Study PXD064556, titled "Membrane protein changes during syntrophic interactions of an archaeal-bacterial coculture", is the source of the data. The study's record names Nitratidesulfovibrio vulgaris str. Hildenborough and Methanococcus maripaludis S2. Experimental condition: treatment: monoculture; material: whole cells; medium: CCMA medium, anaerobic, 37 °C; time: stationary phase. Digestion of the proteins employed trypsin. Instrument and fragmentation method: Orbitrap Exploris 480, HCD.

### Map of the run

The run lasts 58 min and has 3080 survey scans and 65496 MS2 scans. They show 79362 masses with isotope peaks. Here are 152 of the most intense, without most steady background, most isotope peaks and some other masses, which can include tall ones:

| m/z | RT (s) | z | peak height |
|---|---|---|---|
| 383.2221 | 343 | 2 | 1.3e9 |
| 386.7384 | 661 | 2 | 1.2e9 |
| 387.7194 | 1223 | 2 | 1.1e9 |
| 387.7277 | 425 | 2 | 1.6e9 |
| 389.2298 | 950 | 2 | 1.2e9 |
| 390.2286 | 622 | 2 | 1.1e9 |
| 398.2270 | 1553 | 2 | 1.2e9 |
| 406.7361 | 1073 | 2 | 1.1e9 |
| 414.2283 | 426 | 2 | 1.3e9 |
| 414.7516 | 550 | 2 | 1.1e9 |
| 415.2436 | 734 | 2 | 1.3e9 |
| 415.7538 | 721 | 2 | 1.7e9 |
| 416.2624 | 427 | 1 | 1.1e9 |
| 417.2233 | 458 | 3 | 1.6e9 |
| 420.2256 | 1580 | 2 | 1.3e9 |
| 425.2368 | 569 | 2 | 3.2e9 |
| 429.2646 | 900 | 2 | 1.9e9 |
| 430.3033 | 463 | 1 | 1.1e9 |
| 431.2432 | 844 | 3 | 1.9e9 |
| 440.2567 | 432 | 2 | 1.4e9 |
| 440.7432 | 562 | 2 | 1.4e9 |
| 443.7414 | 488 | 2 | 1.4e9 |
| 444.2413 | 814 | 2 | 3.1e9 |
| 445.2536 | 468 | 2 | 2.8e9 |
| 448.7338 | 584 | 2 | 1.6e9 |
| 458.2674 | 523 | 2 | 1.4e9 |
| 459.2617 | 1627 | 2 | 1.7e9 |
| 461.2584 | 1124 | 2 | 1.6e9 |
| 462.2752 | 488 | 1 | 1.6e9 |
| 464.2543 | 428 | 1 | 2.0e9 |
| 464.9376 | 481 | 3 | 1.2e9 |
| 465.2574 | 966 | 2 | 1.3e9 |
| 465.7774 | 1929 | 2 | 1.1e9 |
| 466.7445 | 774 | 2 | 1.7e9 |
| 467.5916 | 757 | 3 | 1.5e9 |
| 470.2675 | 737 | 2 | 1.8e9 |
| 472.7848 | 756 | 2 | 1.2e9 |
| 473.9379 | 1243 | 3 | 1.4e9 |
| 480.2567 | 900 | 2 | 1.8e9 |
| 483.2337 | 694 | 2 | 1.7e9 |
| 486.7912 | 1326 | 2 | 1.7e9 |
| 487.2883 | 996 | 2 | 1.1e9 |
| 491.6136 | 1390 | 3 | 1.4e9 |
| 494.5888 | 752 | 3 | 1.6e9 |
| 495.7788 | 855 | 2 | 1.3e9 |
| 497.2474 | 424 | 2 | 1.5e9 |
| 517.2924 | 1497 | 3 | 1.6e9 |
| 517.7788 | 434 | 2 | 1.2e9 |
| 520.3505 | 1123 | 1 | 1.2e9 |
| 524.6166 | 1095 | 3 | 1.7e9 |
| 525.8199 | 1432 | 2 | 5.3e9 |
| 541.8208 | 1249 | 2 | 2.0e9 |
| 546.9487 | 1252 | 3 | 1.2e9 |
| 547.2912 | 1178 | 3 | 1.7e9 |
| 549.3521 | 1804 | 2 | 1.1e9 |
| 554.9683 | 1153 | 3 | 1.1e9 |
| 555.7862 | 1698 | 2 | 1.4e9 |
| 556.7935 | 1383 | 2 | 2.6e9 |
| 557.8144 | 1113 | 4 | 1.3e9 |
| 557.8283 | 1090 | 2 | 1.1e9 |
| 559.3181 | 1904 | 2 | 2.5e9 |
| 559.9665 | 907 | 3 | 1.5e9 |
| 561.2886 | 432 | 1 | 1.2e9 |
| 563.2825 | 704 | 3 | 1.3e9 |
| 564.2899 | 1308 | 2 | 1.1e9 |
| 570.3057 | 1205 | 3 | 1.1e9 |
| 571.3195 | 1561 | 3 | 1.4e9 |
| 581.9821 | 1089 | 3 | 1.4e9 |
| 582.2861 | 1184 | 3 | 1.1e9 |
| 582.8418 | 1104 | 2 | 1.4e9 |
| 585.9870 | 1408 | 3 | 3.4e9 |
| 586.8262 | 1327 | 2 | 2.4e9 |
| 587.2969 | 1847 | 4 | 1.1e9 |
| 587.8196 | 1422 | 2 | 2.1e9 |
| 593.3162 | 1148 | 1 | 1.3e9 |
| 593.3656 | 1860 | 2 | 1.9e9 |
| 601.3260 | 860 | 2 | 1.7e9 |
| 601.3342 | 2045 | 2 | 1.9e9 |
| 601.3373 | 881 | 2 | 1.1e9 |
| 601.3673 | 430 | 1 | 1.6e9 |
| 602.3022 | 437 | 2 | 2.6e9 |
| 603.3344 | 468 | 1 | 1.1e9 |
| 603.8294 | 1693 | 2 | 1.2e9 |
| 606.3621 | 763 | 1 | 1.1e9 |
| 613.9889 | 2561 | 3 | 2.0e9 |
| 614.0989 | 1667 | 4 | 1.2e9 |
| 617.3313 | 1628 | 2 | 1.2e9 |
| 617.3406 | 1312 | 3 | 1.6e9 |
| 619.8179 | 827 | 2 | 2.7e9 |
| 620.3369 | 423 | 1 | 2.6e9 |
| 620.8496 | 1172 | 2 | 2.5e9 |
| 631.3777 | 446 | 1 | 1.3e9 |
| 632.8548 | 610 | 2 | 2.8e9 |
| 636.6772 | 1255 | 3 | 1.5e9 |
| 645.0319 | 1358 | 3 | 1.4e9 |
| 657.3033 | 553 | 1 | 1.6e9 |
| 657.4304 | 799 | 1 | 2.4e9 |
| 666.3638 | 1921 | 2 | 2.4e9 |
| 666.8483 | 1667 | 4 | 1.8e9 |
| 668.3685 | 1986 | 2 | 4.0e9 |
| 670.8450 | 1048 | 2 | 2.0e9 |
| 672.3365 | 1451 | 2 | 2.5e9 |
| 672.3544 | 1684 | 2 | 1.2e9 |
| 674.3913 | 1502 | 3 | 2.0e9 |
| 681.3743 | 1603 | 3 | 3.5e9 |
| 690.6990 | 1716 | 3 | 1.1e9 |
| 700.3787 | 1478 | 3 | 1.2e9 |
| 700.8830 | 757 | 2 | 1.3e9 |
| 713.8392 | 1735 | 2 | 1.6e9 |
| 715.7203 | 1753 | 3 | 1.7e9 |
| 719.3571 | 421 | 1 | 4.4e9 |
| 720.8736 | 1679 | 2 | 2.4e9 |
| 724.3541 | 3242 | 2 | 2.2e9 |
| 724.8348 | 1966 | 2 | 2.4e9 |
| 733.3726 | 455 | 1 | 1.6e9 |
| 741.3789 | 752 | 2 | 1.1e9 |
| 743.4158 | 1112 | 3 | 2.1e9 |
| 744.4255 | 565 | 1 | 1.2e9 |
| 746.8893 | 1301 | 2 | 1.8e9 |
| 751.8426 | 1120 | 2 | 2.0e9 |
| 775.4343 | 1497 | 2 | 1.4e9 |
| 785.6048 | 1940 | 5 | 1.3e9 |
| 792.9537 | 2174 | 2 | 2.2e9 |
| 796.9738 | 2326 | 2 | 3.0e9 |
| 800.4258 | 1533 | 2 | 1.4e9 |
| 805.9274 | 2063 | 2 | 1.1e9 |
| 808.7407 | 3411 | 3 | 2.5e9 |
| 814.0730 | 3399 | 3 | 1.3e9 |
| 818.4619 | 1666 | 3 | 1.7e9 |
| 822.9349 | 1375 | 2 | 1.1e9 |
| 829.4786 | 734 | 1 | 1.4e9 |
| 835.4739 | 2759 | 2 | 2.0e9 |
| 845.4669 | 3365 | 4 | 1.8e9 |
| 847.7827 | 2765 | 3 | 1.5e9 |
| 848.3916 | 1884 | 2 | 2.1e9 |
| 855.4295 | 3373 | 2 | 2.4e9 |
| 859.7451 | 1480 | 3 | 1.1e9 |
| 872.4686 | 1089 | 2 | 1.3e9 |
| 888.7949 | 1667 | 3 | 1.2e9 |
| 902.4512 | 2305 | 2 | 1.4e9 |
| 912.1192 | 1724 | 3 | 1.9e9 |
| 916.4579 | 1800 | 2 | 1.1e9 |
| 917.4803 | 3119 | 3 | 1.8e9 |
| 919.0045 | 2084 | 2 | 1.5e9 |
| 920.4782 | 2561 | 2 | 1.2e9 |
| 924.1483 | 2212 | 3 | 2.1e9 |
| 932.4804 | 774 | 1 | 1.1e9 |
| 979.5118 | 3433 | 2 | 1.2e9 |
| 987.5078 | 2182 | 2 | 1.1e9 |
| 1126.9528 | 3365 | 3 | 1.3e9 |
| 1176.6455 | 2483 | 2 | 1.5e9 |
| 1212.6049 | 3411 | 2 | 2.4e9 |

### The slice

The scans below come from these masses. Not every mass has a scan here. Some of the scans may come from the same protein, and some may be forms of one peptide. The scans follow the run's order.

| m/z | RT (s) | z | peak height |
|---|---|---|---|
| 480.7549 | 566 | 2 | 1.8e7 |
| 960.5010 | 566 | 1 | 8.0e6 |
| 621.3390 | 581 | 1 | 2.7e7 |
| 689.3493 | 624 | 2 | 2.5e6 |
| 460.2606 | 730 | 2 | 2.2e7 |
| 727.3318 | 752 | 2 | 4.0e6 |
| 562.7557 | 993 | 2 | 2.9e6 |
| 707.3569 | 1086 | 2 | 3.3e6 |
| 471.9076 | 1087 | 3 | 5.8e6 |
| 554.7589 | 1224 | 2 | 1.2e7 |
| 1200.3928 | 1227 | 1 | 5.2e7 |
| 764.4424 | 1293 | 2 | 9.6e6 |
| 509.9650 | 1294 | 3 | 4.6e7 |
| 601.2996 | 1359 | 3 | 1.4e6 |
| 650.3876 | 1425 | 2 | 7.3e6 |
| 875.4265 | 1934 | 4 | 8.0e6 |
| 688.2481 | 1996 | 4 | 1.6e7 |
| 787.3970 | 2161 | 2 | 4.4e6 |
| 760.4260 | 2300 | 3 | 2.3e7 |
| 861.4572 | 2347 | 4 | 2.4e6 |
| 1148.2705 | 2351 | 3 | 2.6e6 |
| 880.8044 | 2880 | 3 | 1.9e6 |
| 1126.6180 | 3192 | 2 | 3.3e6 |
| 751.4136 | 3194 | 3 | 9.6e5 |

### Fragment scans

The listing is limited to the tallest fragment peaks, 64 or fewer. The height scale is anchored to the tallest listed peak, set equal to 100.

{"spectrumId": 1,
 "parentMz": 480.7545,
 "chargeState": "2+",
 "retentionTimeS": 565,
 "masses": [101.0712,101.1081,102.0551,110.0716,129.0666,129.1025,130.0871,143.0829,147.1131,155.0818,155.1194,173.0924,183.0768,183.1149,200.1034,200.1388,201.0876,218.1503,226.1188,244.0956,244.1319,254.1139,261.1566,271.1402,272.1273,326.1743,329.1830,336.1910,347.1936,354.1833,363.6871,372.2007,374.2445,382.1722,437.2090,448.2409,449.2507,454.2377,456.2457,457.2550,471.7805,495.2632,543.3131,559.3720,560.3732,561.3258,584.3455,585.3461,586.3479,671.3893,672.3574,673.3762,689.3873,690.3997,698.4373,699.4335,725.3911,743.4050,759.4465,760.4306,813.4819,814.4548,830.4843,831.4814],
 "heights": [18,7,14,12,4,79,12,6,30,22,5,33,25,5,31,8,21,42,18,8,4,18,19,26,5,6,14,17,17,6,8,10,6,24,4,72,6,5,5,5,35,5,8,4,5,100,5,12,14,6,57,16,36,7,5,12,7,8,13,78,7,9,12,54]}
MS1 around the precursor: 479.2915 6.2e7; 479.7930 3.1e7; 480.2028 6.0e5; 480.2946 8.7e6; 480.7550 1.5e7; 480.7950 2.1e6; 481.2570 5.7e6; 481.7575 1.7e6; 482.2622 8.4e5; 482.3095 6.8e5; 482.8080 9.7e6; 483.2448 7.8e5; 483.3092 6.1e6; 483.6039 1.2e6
What each peak is: y(5) (561.3258), y(1)-H2O (129.1025), y(4) (448.2409), y(6)-NH3 (672.3574), y(2) (218.1503), y(6) (689.3873), a(2) (173.0924), int. AQ (200.1034), y(1) (147.1131), int. AAQ (271.1402), b(2)-H2O (183.0768), b(4)-H2O (382.1722), b(2) (201.0876), b(3)-H2O (254.1139), immonium Q (101.0712), y(3) (347.1936), y(6)-H2O^2 (336.1910), a(1) (102.0551), y(3)-H2O (329.1830), y(1)-NH3 (130.0871), y(7)-NH3^2 (372.2007), y(5)-H2O (543.3131), y(2)-H2O (200.1388), immonium K (101.1081), int. AA (143.0829), b(3) (272.1273), a(3) (244.1319)
Putative IDs:
  EAAQLTEAK (confidence 99%)
Protein: Signal recognition particle 54 kDa protein (srp54, Q6LX03)

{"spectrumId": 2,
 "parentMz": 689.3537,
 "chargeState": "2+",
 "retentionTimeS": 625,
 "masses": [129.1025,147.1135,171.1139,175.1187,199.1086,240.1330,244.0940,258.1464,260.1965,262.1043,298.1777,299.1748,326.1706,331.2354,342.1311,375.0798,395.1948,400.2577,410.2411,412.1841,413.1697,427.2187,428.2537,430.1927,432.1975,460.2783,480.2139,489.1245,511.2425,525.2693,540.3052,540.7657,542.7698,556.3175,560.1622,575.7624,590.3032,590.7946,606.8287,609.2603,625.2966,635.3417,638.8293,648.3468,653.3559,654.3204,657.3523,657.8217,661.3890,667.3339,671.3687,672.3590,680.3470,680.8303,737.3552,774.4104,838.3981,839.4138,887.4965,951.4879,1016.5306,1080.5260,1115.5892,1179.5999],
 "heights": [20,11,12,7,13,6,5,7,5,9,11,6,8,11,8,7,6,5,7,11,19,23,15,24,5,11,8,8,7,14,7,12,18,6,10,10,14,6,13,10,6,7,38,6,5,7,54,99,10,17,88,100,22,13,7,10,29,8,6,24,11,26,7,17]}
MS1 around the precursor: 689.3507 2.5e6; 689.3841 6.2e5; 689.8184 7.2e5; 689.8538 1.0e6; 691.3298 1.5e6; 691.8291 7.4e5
What each peak is: p-CH4SO^2 (657.3523), y(11)^2 (638.8293), y(7) (838.3981), y(9) (1080.5260), y(8) (951.4879), b(4) (427.2187), p-H2O^2 (680.3470), y(1)-H2O (129.1025), b(10)-H2O^2 (542.7698), y(10) (1179.5999), y(10)^2 (590.3032), y(11)-CH4SO^2 (606.8287), b(2) (199.1086), a(2) (171.1139), y(9)^2 (540.7657), y(9)-CH4SO (1016.5306), y(1) (147.1135), b(3) (298.1777), y(5) (609.2603), int. PVE (326.1706), y(4) (480.2139), y(2)-H2O (258.1464), b(5) (540.3052), y(6) (737.3552)
Putative IDs:
  TPVEITKEGM(+15.99)EK (confidence 99%)
Protein: Signal recognition particle 54 kDa protein (srp54, Q6LX03)

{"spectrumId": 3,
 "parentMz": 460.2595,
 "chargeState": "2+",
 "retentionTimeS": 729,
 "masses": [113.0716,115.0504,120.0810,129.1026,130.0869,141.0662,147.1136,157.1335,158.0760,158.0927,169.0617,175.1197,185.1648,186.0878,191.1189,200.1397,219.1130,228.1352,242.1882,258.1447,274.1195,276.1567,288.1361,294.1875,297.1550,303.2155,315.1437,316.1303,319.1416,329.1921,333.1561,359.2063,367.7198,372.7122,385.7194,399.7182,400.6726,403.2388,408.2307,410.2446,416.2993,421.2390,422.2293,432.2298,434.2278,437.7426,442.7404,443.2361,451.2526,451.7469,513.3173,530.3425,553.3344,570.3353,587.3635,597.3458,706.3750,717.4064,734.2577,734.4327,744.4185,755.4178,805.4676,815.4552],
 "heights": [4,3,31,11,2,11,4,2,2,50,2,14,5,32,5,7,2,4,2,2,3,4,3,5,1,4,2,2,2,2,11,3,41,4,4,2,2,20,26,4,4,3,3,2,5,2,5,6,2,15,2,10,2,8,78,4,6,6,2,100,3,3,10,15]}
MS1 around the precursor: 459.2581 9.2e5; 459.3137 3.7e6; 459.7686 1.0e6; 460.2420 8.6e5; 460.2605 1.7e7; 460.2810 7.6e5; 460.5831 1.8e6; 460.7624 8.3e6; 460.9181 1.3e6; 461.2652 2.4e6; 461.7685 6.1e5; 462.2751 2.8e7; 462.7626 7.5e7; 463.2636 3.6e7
What each peak is: y(6) (734.4327), y(5) (587.3635), a(2) (158.0927), y(6)^2 (367.7198), b(2) (186.0878), immonium F (120.0810), y(7)^2 (403.2388), p-NH3^2 (451.7469), y(1) (175.1197), b(3) (333.1561), y(7) (805.4676), y(4) (530.3425), y(5)-NH3 (570.3353), int. NL-CO (200.1397), y(6)-NH3 (717.4064), y(5)^2 (294.1875), int. AF-CO (191.1189), y(3) (416.2993), int. NL (228.1352), y(2) (303.2155), y(6)-NH3^2 (359.2063), b(3)-NH3 (316.1303), b(2)-NH3 (169.0617), b(3)-H2O (315.1437), int. AF (219.1130), p-H2O^2 (451.2526), int. FGN (319.1416), y(4)-NH3 (513.3173), int. LK (242.1882)
Putative IDs:
  NAFGNLKR (confidence 99%)
Protein: Signal recognition particle 54 kDa protein (srp54, Q6LX03)

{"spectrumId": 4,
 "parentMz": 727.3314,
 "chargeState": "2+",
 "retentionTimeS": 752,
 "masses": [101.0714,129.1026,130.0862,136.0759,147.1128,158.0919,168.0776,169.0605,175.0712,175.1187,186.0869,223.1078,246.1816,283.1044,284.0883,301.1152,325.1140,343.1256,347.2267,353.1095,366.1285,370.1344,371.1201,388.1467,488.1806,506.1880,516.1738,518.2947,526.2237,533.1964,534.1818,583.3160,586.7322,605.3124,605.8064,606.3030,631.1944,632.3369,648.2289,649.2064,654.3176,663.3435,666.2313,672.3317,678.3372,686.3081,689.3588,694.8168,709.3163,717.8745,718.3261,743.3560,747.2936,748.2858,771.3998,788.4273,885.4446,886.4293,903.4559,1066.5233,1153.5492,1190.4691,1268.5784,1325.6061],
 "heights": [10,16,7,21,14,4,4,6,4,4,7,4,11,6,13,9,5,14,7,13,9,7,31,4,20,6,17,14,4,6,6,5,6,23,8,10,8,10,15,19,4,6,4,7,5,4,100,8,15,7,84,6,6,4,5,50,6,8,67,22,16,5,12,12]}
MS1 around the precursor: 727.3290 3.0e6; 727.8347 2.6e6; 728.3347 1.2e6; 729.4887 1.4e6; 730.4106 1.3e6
What each peak is: y(7) (689.3588), p-H2O^2 (718.3261), y(9) (903.4559), y(8) (788.4273), b(4)-NH3 (371.1201), y(10) (1066.5233), immonium Y (136.0759), b(6)-NH3 (649.2064), y(1)-H2O (129.1026), y(11) (1153.5492), b(6)-H2O (648.2289), y(5) (518.2947), y(1) (147.1128), b(3)-NH3 (284.0883), y(13) (1325.6061), y(12) (1268.5784), y(2) (246.1816), a(1) (101.0714), y(6) (632.3369), int. DSY (366.1285), b(3) (301.1152), y(9)-NH3 (886.4293), y(7)-NH3 (672.3317), b(2) (186.0869), y(1)-NH3 (130.0862), b(4)-H2O (370.1344), y(3) (347.2267), b(3)-H2O (283.1044), y(9)-H2O (885.4446), b(5)-H2O (533.1964), b(7)-H2O (747.2936), b(5)-NH3 (534.1818), b(2)-NH3 (169.0605), y(8)-NH3 (771.3998), b(12)-H2O (1190.4691), b(4) (388.1467), a(2) (158.0919), b(7)-NH3 (748.2858), b(6) (666.2313), b(2)-H2O (168.0776)
Putative IDs:
  QGDSYDVGNGNTVK (confidence 75%)
  something unlisted (confidence 25%)

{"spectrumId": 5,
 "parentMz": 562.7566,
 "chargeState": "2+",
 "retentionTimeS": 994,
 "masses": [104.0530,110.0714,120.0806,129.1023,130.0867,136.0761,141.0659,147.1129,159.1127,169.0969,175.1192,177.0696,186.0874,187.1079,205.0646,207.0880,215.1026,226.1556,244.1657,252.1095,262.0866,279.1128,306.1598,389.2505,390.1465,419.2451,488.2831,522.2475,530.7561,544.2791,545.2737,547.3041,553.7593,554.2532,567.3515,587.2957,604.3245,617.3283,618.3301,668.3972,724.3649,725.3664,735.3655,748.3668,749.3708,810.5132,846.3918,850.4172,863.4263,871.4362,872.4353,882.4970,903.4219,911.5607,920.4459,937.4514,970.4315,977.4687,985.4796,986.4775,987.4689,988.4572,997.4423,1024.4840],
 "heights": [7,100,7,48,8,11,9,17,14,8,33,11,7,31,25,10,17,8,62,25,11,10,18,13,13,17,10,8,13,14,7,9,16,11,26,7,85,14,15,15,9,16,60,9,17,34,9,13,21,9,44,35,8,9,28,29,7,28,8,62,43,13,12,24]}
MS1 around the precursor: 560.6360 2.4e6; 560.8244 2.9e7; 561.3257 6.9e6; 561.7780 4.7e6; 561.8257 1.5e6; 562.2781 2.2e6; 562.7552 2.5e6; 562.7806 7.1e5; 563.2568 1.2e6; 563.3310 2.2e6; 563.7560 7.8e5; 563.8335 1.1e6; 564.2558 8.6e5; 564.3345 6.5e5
What each peak is: y(5) (604.3245), y(6) (735.3655), y(1) (175.1192), y(8) (920.4459), y(9) (977.4687), b(2) (205.0646), y(7) (863.4263), y(2) (306.1598), y(3) (419.2451), p-CH4SO^2 (530.7561), b(4) (390.1465), a(2) (177.0696), b(3) (262.0866), y(4) (547.3041), y(7)-NH3 (846.3918), b(2)-CH4SO (141.0659), y(8)-NH3 (903.4219), immonium M (104.0530), y(5)-NH3 (587.2957)
Putative IDs:
  M(+15.99)GGQMGQIMR (confidence 99%)
Protein: Signal recognition particle 54 kDa protein (srp54, Q6LX03)
Looks chimeric with: HNFYGDTLR, charge 2, m/z 561.77; its peaks: b(2) (252.1095), y(3) (389.2505), y(6) (724.3649), y(7) (871.4362), y(8) (985.4796)

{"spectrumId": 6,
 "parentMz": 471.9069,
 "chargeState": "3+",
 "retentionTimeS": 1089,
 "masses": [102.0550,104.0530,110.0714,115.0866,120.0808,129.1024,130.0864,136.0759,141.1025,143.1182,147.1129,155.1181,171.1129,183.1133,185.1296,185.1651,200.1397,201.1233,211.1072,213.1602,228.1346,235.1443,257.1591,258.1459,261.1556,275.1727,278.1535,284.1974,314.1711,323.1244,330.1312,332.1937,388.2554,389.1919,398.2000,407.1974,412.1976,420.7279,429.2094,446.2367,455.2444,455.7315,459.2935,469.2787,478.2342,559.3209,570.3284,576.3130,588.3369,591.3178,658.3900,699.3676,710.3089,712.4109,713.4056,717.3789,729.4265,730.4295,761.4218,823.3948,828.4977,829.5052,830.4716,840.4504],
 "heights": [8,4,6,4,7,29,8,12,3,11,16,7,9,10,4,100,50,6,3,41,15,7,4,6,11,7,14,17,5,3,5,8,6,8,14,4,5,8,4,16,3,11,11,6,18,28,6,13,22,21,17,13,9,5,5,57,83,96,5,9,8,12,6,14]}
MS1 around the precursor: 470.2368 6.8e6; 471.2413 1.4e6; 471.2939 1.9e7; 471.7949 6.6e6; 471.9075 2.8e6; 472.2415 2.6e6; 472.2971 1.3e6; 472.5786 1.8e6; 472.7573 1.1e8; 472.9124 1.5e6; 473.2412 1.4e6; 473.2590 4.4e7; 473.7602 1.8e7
What each peak is: y(1)-H2O (129.1024), y(5) (591.3178), y(4) (478.2342), y(1) (147.1129), y(2) (278.1535), b(6) (710.3089), b(7) (823.3948), immonium E (102.0550), y(1)-NH3 (130.0864), immonium H (110.0714), y(7) (761.4218), b(7)^2 (412.1976), immonium M (104.0530), y(3) (407.1974)
Putative IDs:
  HKEEEGLLAEMK (confidence 90%)
Protein: Signal recognition particle 54 kDa protein (srp54, Q6LX03)
Looks chimeric with: LVAVLNANK, charge 2, m/z 471.29; its peaks: b(2) (213.1602), y(2) (261.1556), b(3) (284.1974), y(3) (332.1937), y(4) (446.2367), y(5) (559.3209), y(6) (658.3900), y(7) (729.4265), y(8) (828.4977)

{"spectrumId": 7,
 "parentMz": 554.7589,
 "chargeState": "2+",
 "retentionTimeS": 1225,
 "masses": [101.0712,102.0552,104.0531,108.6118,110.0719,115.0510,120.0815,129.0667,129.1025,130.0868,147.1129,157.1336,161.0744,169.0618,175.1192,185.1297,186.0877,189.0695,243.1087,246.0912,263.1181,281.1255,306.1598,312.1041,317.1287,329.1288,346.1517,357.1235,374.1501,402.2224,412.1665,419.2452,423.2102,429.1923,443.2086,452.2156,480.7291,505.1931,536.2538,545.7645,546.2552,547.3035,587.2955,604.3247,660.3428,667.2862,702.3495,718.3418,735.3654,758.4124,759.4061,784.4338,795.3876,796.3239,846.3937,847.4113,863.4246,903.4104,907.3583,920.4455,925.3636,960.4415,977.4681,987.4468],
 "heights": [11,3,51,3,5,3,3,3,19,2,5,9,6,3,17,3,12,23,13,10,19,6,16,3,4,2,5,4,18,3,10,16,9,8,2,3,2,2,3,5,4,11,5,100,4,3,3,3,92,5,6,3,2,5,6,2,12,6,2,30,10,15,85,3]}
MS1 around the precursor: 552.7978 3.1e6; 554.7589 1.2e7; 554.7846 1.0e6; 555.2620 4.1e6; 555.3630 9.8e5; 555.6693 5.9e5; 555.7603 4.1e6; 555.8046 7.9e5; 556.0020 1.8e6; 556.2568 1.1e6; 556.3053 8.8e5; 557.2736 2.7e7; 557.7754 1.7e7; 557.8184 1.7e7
Compared with scan 5, this peptide measures about 16.00 Da lighter. The peaks in common include scan 5's y(2), y(3), y(4), y(5), y(6), y(7), y(8) and y(9). Moved by the same mass: scan 5's b(2) to 189.0695, b(3) to 246.0912, b(4) to 374.1501.
What each peak is: y(5) (604.3247), y(6) (735.3654), y(9) (977.4681), immonium M (104.0531), y(8) (920.4455), b(2) (189.0695), b(4) (374.1501), y(1) (175.1192), y(3) (419.2452), y(2) (306.1598), y(9)-NH3 (960.4415), int. GGQ (243.1087), int. GQ (186.0877), y(7) (863.4246), y(4) (547.3035), immonium Q (101.0712), b(3) (246.0912), a(2) (161.0744), y(7)-NH3 (846.3937), y(5)-NH3 (587.2955), int. GQM (317.1287), b(4)-NH3 (357.1235), y(8)-NH3^2 (452.2156), y(6)-NH3 (718.3418), int. GG (115.0510), y(3)-NH3 (402.2224), b(5) (505.1931), y(9)-NH3^2 (480.7291)
Putative IDs:
  MGGQMGQIMR (confidence 99%)
Protein: Signal recognition particle 54 kDa protein (srp54, Q6LX03)

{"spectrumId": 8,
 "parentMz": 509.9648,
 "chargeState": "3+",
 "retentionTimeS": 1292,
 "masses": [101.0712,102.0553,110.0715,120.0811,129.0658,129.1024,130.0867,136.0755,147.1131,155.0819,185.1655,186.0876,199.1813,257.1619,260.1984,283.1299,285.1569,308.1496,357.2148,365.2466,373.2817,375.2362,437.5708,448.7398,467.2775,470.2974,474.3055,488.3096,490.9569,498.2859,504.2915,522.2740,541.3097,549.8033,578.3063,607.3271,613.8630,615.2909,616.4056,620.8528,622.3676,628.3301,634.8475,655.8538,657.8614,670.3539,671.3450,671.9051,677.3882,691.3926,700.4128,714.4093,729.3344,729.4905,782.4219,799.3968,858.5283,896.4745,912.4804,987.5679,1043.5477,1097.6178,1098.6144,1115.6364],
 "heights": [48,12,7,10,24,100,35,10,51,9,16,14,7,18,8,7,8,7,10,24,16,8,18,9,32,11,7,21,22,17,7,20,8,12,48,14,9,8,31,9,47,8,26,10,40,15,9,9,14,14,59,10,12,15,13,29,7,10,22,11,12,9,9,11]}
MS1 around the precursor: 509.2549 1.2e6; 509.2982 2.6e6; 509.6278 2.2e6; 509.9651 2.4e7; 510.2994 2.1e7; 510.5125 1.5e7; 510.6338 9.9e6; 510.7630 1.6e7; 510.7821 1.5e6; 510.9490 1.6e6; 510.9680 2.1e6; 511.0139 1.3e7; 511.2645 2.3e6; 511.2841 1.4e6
What each peak is: y(1)-H2O (129.1024), y(12)^2 (700.4128), y(1) (147.1131), b(11)^2 (578.3063), a(2) (101.0712), y(10)^2 (622.3676), y(1)-NH3 (130.0867), y(12)^3 (467.2775), y(5) (616.4056), b(8) (799.3968), b(12)^2 (634.8475), y(6)^2 (365.2466), b(2) (129.0658), y(13)^3 (490.9569), b(9) (912.4804), y(4) (488.3096), a(4) (257.1619), y(3) (373.2817), b(7) (670.3539), y(6) (729.4905), b(13)^2 (691.3926), b(3) (186.0876), immonium E (102.0553), y(9)-NH3^2 (549.8033), y(4)-H2O (470.2974), y(9) (1115.6364), y(8) (987.5679), int. IKD (357.2148), y(11)^2 (671.9051), y(9)-NH3 (1098.6144), y(9)-H2O (1097.6178), b(4) (285.1569), y(2) (260.1984), b(6) (541.3097), y(7) (858.5283), p-NH3^3 (504.2915)
Putative IDs:
  GAGVKQEEIKDLLK (confidence 99%)
Protein: Signal recognition particle 54 kDa protein (srp54, Q6LX03)

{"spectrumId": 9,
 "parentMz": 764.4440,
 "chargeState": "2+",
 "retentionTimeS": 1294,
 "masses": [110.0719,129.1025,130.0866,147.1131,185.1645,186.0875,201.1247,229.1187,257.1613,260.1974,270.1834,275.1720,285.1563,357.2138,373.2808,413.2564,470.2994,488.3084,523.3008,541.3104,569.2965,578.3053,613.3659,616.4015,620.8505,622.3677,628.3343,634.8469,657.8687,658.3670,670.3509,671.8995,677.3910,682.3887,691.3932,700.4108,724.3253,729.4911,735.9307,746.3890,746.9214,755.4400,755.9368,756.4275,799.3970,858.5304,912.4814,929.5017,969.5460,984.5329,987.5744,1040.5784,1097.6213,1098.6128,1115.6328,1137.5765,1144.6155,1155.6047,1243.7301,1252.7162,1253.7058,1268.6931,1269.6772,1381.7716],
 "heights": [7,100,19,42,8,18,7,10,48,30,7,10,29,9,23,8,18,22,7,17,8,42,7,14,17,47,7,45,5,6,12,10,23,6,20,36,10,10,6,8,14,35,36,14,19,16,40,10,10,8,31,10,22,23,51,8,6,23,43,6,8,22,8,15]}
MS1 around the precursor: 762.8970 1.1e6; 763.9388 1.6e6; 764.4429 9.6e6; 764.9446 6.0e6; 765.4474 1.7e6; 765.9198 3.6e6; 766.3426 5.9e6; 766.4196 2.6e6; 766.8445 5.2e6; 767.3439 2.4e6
Same neutral mass as scan 8, in a different charge state and at about the same time. The peaks in common include scan 8's y(5), y(6), y(7), y(8), y(9), y(10)^2, y(11)^2 and y(12)^2.
What each peak is: y(1)-H2O (129.1025), y(9) (1115.6328), a(4) (257.1613), y(10)^2 (622.3677), b(12)^2 (634.8469), y(10) (1243.7301), y(1) (147.1131), b(11)^2 (578.3053), b(9) (912.4814), p-H2O^2 M+1 (755.9368), y(12)^2 (700.4108), p-H2O^2 (755.4400), y(8) (987.5744), y(2) (260.1974), b(4) (285.1563), b(11) (1155.6047), y(3) (373.2808), y(9)-NH3 (1098.6128), y(4) (488.3084), b(12) (1268.6931), y(9)-H2O (1097.6213), b(13)^2 (691.3932), y(1)-NH3 (130.0866), b(8) (799.3970), y(4)-H2O (470.2994), b(3) (186.0875), b(6) (541.3104), y(7) (858.5304), b(13) (1381.7716), y(5) (616.4015), b(7) (670.3509), y(6) (729.4911), int. DL (229.1187), b(10) (1040.5784), y(11)^2 (671.8995), int. IKD (357.2138), b(11)-H2O^2 (569.2965), y(10)-H2O^2 (613.3659), int. DL-CO (201.1247), b(6)-H2O (523.3008), y(13)^2 (735.9307), b(13)-H2O^2 (682.3887)
Putative IDs:
  GAGVKQEEIKDLLK (confidence 99%)
Protein: Signal recognition particle 54 kDa protein (srp54, Q6LX03)

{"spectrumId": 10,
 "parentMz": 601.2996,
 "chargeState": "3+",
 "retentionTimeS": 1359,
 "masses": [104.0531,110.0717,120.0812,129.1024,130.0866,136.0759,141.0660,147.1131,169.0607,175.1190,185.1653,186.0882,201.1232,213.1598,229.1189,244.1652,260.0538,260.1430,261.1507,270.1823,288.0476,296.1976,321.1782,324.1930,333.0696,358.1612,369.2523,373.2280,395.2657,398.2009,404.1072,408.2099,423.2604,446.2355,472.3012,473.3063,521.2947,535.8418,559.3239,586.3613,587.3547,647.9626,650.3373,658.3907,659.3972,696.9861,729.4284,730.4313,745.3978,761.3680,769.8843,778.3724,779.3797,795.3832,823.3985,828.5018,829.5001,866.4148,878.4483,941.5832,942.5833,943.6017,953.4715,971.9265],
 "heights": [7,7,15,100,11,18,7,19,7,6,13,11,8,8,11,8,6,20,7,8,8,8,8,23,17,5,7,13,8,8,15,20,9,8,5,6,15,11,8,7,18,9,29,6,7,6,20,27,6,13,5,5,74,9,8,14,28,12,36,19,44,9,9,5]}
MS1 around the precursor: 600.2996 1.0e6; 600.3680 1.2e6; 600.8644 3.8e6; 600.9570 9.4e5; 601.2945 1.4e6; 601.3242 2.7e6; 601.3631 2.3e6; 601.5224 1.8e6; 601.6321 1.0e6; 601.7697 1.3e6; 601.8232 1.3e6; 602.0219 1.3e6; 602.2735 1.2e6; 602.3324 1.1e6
Compared with scan 6, this peptide measures about 388.18 Da heavier. Recurring here: scan 6's b(7) and y(1). Moved by the same mass: scan 6's y(3) to 795.3832 (y(6) here), y(4) to 866.4148 (y(7) here).
What each peak is: y(1)-H2O (129.1024), y(1) (147.1131), y(7) (866.4148), y(1)-NH3 (130.0866), y(6) (795.3832), b(7) (823.3985), immonium M (104.0531), immonium H (110.0717)
Putative IDs:
  HKEEEGLLAEMKEMK (confidence 70%)
  something unlisted (confidence 30%)
Protein: Signal recognition particle 54 kDa protein (srp54, Q6LX03), if the peptide is right
Looks chimeric with: MKLVAVLNANK, charge 2, m/z 600.86; its peaks: b(2) (260.1430), b(3) (373.2280), y(4) (446.2355), y(5) (559.3239), y(6) (658.3907), y(7) (729.4284), y(9) (941.5832)

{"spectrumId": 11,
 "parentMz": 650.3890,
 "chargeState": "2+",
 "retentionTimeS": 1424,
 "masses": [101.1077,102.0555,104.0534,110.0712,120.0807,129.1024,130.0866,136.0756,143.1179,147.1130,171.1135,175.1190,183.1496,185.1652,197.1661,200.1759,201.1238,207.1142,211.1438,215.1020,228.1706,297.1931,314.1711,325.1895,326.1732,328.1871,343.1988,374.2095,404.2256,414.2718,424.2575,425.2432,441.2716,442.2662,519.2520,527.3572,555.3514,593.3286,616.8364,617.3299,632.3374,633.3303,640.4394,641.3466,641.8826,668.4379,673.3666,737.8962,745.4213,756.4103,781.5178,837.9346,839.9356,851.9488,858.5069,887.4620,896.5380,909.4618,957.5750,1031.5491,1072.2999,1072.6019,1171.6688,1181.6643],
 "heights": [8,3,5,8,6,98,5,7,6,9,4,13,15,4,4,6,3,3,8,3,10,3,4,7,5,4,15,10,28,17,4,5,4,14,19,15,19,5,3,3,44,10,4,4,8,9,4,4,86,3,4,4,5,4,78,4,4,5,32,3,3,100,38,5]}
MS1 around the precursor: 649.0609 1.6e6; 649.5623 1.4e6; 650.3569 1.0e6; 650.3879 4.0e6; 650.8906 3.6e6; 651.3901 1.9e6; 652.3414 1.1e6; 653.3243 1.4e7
What each peak is: y(10) (1072.6019), y(7) (745.4213), y(8) (858.5069), y(6) (632.3374), y(11) (1171.6688), y(9) (957.5750), y(4) (404.2256), y(5) (519.2520), b(5) (555.3514), a(4) (414.2718), a(5) (527.3572), b(3) (343.1988), b(4) (442.2662), y(1) (175.1190), b(2) (228.1706), b(6) (668.4379), b(2)-NH3 (211.1438), a(1) (101.1077), b(3)-H2O (325.1895), a(2) (200.1759), b(4)-NH3 (425.2432), b(3)-NH3 (326.1732), int. DVI (328.1871), b(8) (896.5380), int. VDV (314.1711), a(6) (640.4394), int. DVII (441.2716), b(4)-H2O (424.2575), b(7) (781.5178), int. VD (215.1020)
Putative IDs:
  KVDVIIIDTAGR (confidence 99%)
Protein: Signal recognition particle 54 kDa protein (srp54, Q6LX03)

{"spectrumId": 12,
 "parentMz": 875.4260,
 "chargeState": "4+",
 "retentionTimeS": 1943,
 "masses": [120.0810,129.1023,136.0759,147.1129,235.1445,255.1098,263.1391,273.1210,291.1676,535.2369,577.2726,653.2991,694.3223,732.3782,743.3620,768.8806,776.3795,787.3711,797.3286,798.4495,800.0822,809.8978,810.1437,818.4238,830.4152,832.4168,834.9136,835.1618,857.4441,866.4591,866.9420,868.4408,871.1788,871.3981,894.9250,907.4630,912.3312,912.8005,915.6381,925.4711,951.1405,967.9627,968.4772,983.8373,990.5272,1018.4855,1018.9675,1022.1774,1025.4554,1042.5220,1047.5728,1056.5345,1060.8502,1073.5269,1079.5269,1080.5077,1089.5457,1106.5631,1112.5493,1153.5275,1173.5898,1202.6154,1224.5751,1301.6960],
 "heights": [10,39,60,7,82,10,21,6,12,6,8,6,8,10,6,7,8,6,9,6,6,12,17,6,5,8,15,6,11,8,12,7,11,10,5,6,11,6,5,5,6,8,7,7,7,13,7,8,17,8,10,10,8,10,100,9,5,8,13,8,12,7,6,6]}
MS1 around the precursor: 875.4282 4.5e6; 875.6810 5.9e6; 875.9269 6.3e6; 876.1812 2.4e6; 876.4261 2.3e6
What each peak is: -
Putative IDs: no reliable match

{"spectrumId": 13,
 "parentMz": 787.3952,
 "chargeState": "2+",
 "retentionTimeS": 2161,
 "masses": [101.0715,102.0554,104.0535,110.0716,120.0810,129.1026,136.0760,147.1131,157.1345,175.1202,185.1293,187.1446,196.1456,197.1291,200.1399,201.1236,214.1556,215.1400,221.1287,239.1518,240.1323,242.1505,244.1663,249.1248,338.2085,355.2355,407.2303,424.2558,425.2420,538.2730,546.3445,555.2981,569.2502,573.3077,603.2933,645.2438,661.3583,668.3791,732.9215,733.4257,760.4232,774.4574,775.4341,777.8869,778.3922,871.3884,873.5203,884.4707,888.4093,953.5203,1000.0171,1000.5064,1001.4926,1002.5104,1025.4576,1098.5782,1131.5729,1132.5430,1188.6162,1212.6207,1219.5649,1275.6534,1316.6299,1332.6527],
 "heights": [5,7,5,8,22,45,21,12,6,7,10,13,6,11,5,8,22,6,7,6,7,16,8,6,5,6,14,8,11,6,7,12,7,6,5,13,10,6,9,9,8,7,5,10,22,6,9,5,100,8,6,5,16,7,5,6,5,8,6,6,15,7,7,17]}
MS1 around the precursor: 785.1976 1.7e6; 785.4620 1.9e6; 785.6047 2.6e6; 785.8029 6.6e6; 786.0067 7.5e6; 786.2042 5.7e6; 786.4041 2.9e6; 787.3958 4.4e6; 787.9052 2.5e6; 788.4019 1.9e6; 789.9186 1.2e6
What each peak is: y(9) (888.4093), y(1)-H2O (129.1026), p-H2O^2 (778.3922), a(2) (214.1556), y(13) (1332.6527), b(2) (242.1505), y(10) (1001.4926), y(12) (1219.5649), y(1) (147.1131), b(5)-H2O (555.2981), b(4)-NH3 (425.2420), b(4)-H2O (424.2558), int. LS (201.1236), y(11) (1132.5430), y(2) (244.1663), b(3) (355.2355), b(6)-H2O (668.3791), b(5) (573.3077), y(9)-NH3 (871.3884), b(3)-NH3 (338.2085), a(1) (101.0715), y(6) (603.2933), immonium M (104.0535)
Putative IDs:
  QILSMIPGMGGNMPK (confidence 90%)
Protein: Signal recognition particle 54 kDa protein (srp54, Q6LX03)

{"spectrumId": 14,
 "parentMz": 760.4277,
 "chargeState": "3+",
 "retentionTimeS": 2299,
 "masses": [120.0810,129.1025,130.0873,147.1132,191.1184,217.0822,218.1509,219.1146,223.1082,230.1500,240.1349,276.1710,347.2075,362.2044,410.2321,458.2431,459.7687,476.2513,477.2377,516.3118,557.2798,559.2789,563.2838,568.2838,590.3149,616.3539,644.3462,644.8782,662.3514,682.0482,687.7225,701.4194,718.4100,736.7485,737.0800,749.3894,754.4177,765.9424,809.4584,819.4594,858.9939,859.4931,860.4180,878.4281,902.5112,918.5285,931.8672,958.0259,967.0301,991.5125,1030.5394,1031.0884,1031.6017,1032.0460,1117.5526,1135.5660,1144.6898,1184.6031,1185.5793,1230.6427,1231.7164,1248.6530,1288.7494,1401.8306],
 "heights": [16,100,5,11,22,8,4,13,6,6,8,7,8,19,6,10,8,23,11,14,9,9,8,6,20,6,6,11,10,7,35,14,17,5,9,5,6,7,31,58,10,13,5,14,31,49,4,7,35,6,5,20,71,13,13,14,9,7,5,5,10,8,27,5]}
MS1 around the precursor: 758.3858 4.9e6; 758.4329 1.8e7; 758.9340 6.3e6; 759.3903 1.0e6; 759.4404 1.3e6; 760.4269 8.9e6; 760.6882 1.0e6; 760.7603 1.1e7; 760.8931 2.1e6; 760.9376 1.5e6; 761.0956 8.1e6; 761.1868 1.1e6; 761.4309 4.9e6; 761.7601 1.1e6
What each peak is: y(1)-H2O (129.1025), y(10) (1031.6017), y(8) (819.4594), y(9) (918.5285), y(20)^3 (687.7225), y(19)^2 (967.0301), y(16)^2 (809.4584), y(18)^2 (902.5112), y(13) (1288.7494), b(4) (476.2513), a(2) (191.1184), y(6) (590.3149), y(20)^2 (1031.0884), y(4) (362.2044), y(7) (718.4100), immonium F (120.0810), y(10)^2 (516.3118), y(14)^2 (701.4194), b(11) (1135.5660), b(8) (878.4281), b(2) (219.1146), y(17)^2 M+1 (859.4931), b(11)-H2O (1117.5526), y(13)^2 (644.8782), y(5) (477.2377), y(1) (147.1132), y(17)^2 (858.9939), y(12) (1231.7164), b(6) (662.3514), b(4)-H2O (458.2431), y(21)^3 M+1 (737.0800), b(11)-H2O^2 (559.2789), y(11) (1144.6898), y(9)^2 (459.7687), b(12) (1248.6530), int. ES (217.0822), b(3) (347.2075), b(5) (563.2838), y(19)-H2O^2 (958.0259), int. FK (276.1710), y(15)^2 (765.9424), p-H2O^3 (754.4177), y(8)^2 (410.2321), b(9) (991.5125), int. TK (230.1500), b(6)-H2O (644.3462), b(11)^2 (568.2838), y(21)^3 (736.7485), b(7) (749.3894), y(14) (1401.8306), b(12)-H2O (1230.6427), y(1)-NH3 (130.0873), b(8)-H2O (860.4180), y(2) (218.1509)
Putative IDs:
  AFKESVSEIGSILVTKLDGSAK (confidence 99%)
Protein: Signal recognition particle 54 kDa protein (srp54, Q6LX03)

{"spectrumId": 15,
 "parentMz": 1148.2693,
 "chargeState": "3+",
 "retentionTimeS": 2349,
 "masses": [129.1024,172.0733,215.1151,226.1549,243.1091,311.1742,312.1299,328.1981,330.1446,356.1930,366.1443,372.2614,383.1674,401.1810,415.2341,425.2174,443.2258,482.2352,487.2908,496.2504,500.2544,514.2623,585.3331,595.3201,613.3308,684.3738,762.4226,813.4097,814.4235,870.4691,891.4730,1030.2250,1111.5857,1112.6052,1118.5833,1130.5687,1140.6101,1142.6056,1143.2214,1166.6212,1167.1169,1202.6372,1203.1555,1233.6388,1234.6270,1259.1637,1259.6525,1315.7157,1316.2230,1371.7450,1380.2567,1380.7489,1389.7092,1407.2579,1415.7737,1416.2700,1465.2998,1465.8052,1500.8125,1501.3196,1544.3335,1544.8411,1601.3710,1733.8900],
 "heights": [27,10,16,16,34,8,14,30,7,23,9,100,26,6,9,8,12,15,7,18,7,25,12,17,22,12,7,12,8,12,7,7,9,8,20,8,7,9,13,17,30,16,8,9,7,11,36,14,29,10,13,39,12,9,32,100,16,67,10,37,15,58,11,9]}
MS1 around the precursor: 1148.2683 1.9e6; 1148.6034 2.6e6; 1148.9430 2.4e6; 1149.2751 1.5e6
What each peak is: y(3) (372.2614), b(4) (243.1091), a(5) (328.1981), y(21)^2 M+1 (1167.1169), y(24)^2 M+1 (1316.2230), y(1)-H2O (129.1024), b(7) (514.2623), b(5) (356.1930), b(8) (613.3308), y(9) (1118.5833), b(7)-H2O (496.2504), y(21)^2 (1166.6212), b(8)-H2O (595.3201), a(4) (215.1151), y(27)^2 (1465.2998), y(29)^2 (1544.3335), y(24)^2 (1315.7157), y(12) (1389.7092), b(10) (813.4097), b(6) (443.2258), b(9) (684.3738), y(23)^2 (1259.1637), y(28)^2 (1500.8125), b(3) (172.0733), y(10) (1233.6388), p-NH3^3 (1142.6056), y(26)-NH3^2 (1407.2579), a(6) (415.2341), b(13) (1111.5857), b(6)-H2O (425.2174), y(4) (487.2908), y(7) (891.4730), y(6) (762.4226)
Putative IDs:
  GGGALSAVAEINAPIKFIGTGEGVDNLEQFDPKK (confidence 90%)
Protein: Signal recognition particle 54 kDa protein (srp54, Q6LX03)

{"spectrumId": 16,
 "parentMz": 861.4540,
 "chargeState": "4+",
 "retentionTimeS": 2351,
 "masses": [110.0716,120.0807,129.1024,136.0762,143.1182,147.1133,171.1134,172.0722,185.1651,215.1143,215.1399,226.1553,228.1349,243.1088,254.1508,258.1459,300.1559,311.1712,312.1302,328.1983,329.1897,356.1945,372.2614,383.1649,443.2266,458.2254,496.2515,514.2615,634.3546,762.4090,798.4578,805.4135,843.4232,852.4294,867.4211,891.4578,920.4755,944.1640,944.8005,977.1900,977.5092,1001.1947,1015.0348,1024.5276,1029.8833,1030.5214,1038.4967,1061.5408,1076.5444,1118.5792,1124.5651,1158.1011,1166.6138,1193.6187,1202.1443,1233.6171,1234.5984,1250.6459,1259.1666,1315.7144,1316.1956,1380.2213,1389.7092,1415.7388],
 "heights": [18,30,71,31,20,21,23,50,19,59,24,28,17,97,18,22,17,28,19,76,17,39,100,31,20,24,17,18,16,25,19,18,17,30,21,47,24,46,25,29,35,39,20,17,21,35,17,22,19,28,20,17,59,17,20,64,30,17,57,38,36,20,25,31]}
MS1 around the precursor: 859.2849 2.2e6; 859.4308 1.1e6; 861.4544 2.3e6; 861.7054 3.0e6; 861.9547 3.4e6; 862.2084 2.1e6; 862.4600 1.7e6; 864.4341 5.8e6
The same neutral mass as scan 15, in a different charge state and at about the same time. Recurring here: scan 15's y(6), y(7), y(9), y(10), y(12), y(21)^2, y(23)^2 and y(24)^2.
What each peak is: y(3) (372.2614), b(4) (243.1088), a(5) (328.1983), y(1)-H2O (129.1024), y(10) (1233.6171), y(21)^2 (1166.6138), a(4) (215.1143), y(23)^2 (1259.1666), b(3) (172.0722), y(7) (891.4578), y(26)^3 (944.1640), b(5) (356.1945), y(24)^2 (1315.7144), y(26)^2 (1415.7388), immonium F (120.0807), y(27)^3 (977.1900), y(9) (1118.5792), int. PK (226.1553), y(12) (1389.7092), y(6) (762.4090), y(25)^3 (920.4755), int. AV (171.1134), int. SAV (258.1459), y(19)^2 (1061.5408), y(16)^2 (867.4211), y(29)^3 (1029.8833), y(1) (147.1133), y(25)^2 (1380.2213), int. AV-CO (143.1182), b(6) (443.2266), y(22)^2 (1202.1443), b(7) (514.2615), b(7)-H2O (496.2515), y(23)-NH3^2 (1250.6459), int. IN (228.1349), y(21)-NH3^2 (1158.1011), y(22)-NH3^2 (1193.6187), int. VAE (300.1559), y(5) (634.3546)
Putative IDs:
  GGGALSAVAEINAPIKFIGTGEGVDNLEQFDPKK (confidence 99%)
Protein: Signal recognition particle 54 kDa protein (srp54, Q6LX03)

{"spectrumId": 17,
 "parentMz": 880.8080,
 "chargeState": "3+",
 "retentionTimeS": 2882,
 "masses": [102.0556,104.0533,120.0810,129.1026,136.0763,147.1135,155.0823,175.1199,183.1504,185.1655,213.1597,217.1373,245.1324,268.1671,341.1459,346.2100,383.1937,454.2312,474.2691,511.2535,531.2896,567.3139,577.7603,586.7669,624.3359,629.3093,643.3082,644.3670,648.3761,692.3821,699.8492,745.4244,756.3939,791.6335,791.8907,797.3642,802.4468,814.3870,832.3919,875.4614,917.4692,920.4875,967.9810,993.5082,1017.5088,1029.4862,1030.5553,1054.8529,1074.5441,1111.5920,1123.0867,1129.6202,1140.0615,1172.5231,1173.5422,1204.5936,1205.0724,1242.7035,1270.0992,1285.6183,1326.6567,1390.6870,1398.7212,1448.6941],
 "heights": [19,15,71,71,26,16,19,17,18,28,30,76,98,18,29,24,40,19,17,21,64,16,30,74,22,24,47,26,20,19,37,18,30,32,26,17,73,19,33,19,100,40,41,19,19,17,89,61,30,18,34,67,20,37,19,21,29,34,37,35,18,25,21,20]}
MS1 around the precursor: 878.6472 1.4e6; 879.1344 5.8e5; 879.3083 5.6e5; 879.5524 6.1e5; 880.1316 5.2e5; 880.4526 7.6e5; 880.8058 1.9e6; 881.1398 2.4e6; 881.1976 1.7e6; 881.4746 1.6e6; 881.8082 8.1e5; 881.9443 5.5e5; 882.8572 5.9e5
What each peak is: y(9) (917.4692), y(10) (1030.5553), b(10)^2 (586.7669), y(8) (802.4468), y(1)-H2O (129.1026), y(11) (1129.6202), y(5) (531.2896), b(11)^2 (643.3082), b(12)^2 (699.8492), b(10) (1172.5231), b(11) (1285.6183), y(12) (1242.7035), b(7) (832.3919), b(13)^2 (756.3939), b(10)-H2O^2 (577.7603), int. LV (213.1597), int. PNE (341.1459), int. LV-CO (185.1655), y(6) (644.3670), y(3) (346.2100), b(12) (1398.7212), b(7)-H2O (814.3870), a(1) (102.0556), int. PNEI (454.2312), y(11)-H2O (1111.5920), y(7) (745.4244), y(4) (474.2691), int. PNEII (567.3139), y(1) (147.1135), immonium M (104.0533)
Putative IDs:
  EMKDLTNPNEIILVIDGTLGQQAK (confidence 99%)
Protein: Signal recognition particle 54 kDa protein (srp54, Q6LX03)

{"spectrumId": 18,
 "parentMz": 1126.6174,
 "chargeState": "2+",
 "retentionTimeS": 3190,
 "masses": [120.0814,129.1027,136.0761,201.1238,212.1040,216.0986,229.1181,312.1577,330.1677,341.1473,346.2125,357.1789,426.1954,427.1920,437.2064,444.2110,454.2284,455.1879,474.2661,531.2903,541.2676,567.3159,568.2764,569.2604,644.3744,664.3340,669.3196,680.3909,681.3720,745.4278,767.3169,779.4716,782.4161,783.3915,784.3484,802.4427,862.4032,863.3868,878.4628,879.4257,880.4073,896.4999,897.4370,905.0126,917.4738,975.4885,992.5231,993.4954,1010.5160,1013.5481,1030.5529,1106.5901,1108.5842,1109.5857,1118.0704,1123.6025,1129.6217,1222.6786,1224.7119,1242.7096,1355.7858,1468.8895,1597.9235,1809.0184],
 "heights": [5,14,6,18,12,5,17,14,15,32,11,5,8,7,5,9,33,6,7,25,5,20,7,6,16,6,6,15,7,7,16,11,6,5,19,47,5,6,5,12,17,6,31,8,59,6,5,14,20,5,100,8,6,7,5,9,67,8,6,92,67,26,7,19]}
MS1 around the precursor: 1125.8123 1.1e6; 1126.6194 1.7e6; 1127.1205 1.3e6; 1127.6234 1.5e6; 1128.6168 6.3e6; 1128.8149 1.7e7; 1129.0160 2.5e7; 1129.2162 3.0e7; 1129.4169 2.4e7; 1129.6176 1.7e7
Compared with scan 17, the neutral mass is about 388.18 Da lighter. Recurring here: that scan's y(5), y(6), y(7), y(8), y(9), y(10), y(11) and y(12). Shifted by that mass: that scan's b(7) to 444.2110 (b(4) here), b(10) to 784.3484 (b(7) here), b(11) to 897.4370 (b(8) here).
What each peak is: y(10) (1030.5529), y(12) (1242.7096), y(11) (1129.6217), y(13) (1355.7858), y(9) (917.4738), y(8) (802.4427), int. PNEI (454.2284), int. PNE (341.1473), b(8) (897.4370), y(14) (1468.8895), y(5) (531.2903), int. PNEII (567.3159), b(9) (1010.5160), b(7) (784.3484), y(17) (1809.0184), a(2) (201.1238), b(8)-NH3 (880.4073), b(2) (229.1181), y(6) (644.3744), b(7)-NH3 (767.3169), b(3) (330.1677), b(3)-H2O (312.1577), y(1)-H2O (129.1027), b(9)-NH3 (993.4954), int. NP (212.1040), b(8)-H2O (879.4257), y(3) (346.2125), b(10) (1123.6025), b(4) (444.2110), b(4)-H2O (426.1954), y(17)^2 (905.0126), b(11) (1222.6786), b(10)-NH3 (1106.5901), y(4) (474.2661), y(7) (745.4278), int. TNPN (427.1920), y(15) (1597.9235), y(12)-H2O (1224.7119), int. NPNE (455.1879), y(17)-NH3^2 (896.4999), int. TN (216.0986), b(5) (541.2676), int. NEI (357.1789), b(9)-H2O (992.5231)
Putative IDs:
  DLTNPNEIILVIDGTLGQQAK (confidence 99%)
Protein: Signal recognition particle 54 kDa protein (srp54, Q6LX03)

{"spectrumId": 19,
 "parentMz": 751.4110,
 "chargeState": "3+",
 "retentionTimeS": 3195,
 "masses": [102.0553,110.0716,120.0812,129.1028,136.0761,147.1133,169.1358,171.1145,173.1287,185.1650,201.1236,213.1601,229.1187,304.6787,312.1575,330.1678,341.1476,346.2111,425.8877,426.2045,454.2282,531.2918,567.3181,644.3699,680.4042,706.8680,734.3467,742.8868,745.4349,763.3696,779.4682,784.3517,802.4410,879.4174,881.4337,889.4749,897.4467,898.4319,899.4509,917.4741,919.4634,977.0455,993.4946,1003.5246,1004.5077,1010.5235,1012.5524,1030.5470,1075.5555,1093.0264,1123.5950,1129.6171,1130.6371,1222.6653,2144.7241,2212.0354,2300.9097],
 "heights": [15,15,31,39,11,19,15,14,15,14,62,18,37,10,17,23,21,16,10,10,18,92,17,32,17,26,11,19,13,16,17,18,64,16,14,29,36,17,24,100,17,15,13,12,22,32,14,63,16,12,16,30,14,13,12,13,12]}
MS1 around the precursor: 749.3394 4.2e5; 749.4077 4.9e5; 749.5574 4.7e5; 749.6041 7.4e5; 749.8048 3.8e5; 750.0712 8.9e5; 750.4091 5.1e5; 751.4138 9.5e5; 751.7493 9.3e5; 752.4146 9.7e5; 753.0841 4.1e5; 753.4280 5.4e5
The same neutral mass as scan 18, at another charge and at about the same time. Shared peaks include that scan's y(3), y(5), y(6), y(7), y(8), y(9), y(10) and y(11).
What each peak is: y(9) (917.4741), y(5) (531.2918), y(8) (802.4410), y(10) (1030.5470), a(2) (201.1236), y(1)-H2O (129.1028), b(2) (229.1187), b(8) (897.4467), b(9) (1010.5235), y(6) (644.3699), y(11) (1129.6171), y(9)-H2O (899.4509), b(3) (330.1678), int. PNE (341.1476), y(1) (147.1133), b(7) (784.3517), int. PNEI (454.2282), int. LV (213.1601), b(3)-H2O (312.1575), int. PNEII (567.3181), int. PNEIIL (680.4042), b(10) (1123.5950), y(3) (346.2111), b(8)-H2O (879.4174), immonium E (102.0553), y(19)^2 (1012.5524), int. LG (171.1145), int. LV-CO (185.1650), b(9)-NH3 (993.4946), b(11) (1222.6653), y(7) (745.4349), b(4)-H2O (426.2045)
Putative IDs:
  DLTNPNEIILVIDGTLGQQAK (confidence 99%)
Protein: Signal recognition particle 54 kDa protein (srp54, Q6LX03)

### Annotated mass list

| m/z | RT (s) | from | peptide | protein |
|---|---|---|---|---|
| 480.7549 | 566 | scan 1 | EAAQLTEAK | srp54 |
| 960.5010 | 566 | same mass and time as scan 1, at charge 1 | EAAQLTEAK | srp54 |
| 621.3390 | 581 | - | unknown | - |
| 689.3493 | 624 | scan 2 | TPVEITKEGM(+15.99)EK | srp54 |
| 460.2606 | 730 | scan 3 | NAFGNLKR | srp54 |
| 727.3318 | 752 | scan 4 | QGDSYDVGNGNTVK (uncertain) | - |
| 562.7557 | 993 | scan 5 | M(+15.99)GGQMGQIMR | srp54 |
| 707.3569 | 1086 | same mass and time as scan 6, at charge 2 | HKEEEGLLAEMK | srp54 |
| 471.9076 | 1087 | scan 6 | HKEEEGLLAEMK | srp54 |
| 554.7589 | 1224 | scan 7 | MGGQMGQIMR | srp54 |
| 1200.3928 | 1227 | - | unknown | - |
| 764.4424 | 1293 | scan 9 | GAGVKQEEIKDLLK | srp54 |
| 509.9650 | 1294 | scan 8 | GAGVKQEEIKDLLK | srp54 |
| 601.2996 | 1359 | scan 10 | HKEEEGLLAEMKEMK (uncertain) | srp54, if the peptide is right |
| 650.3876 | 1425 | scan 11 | KVDVIIIDTAGR | srp54 |
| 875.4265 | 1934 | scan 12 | unknown | - |
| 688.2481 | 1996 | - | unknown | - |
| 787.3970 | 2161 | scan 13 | QILSMIPGMGGNMPK | srp54 |
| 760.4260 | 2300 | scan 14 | AFKESVSEIGSILVTKLDGSAK | srp54 |
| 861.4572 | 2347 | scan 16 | GGGALSAVAEINAPIKFIGTGEGVDNLEQFDPKK | srp54 |
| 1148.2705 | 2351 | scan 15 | GGGALSAVAEINAPIKFIGTGEGVDNLEQFDPKK | srp54 |
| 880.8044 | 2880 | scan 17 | EMKDLTNPNEIILVIDGTLGQQAK | srp54 |
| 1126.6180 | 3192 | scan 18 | DLTNPNEIILVIDGTLGQQAK | srp54 |
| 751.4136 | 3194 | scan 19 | DLTNPNEIILVIDGTLGQQAK | srp54 |

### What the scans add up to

- Scans 1, 2, 3, 5, 6, 7, 8, 9, 11, 13, 14, 15, 16, 17, 18 and 19: 12 peptides of Signal recognition particle 54 kDa protein (srp54, Q6LX03). These scans cover residues 167-178, 181-228, 233-288, 346-369, 402-415, 422-429 and 435-444 of its 450 residues. Scan 10 may belong here too.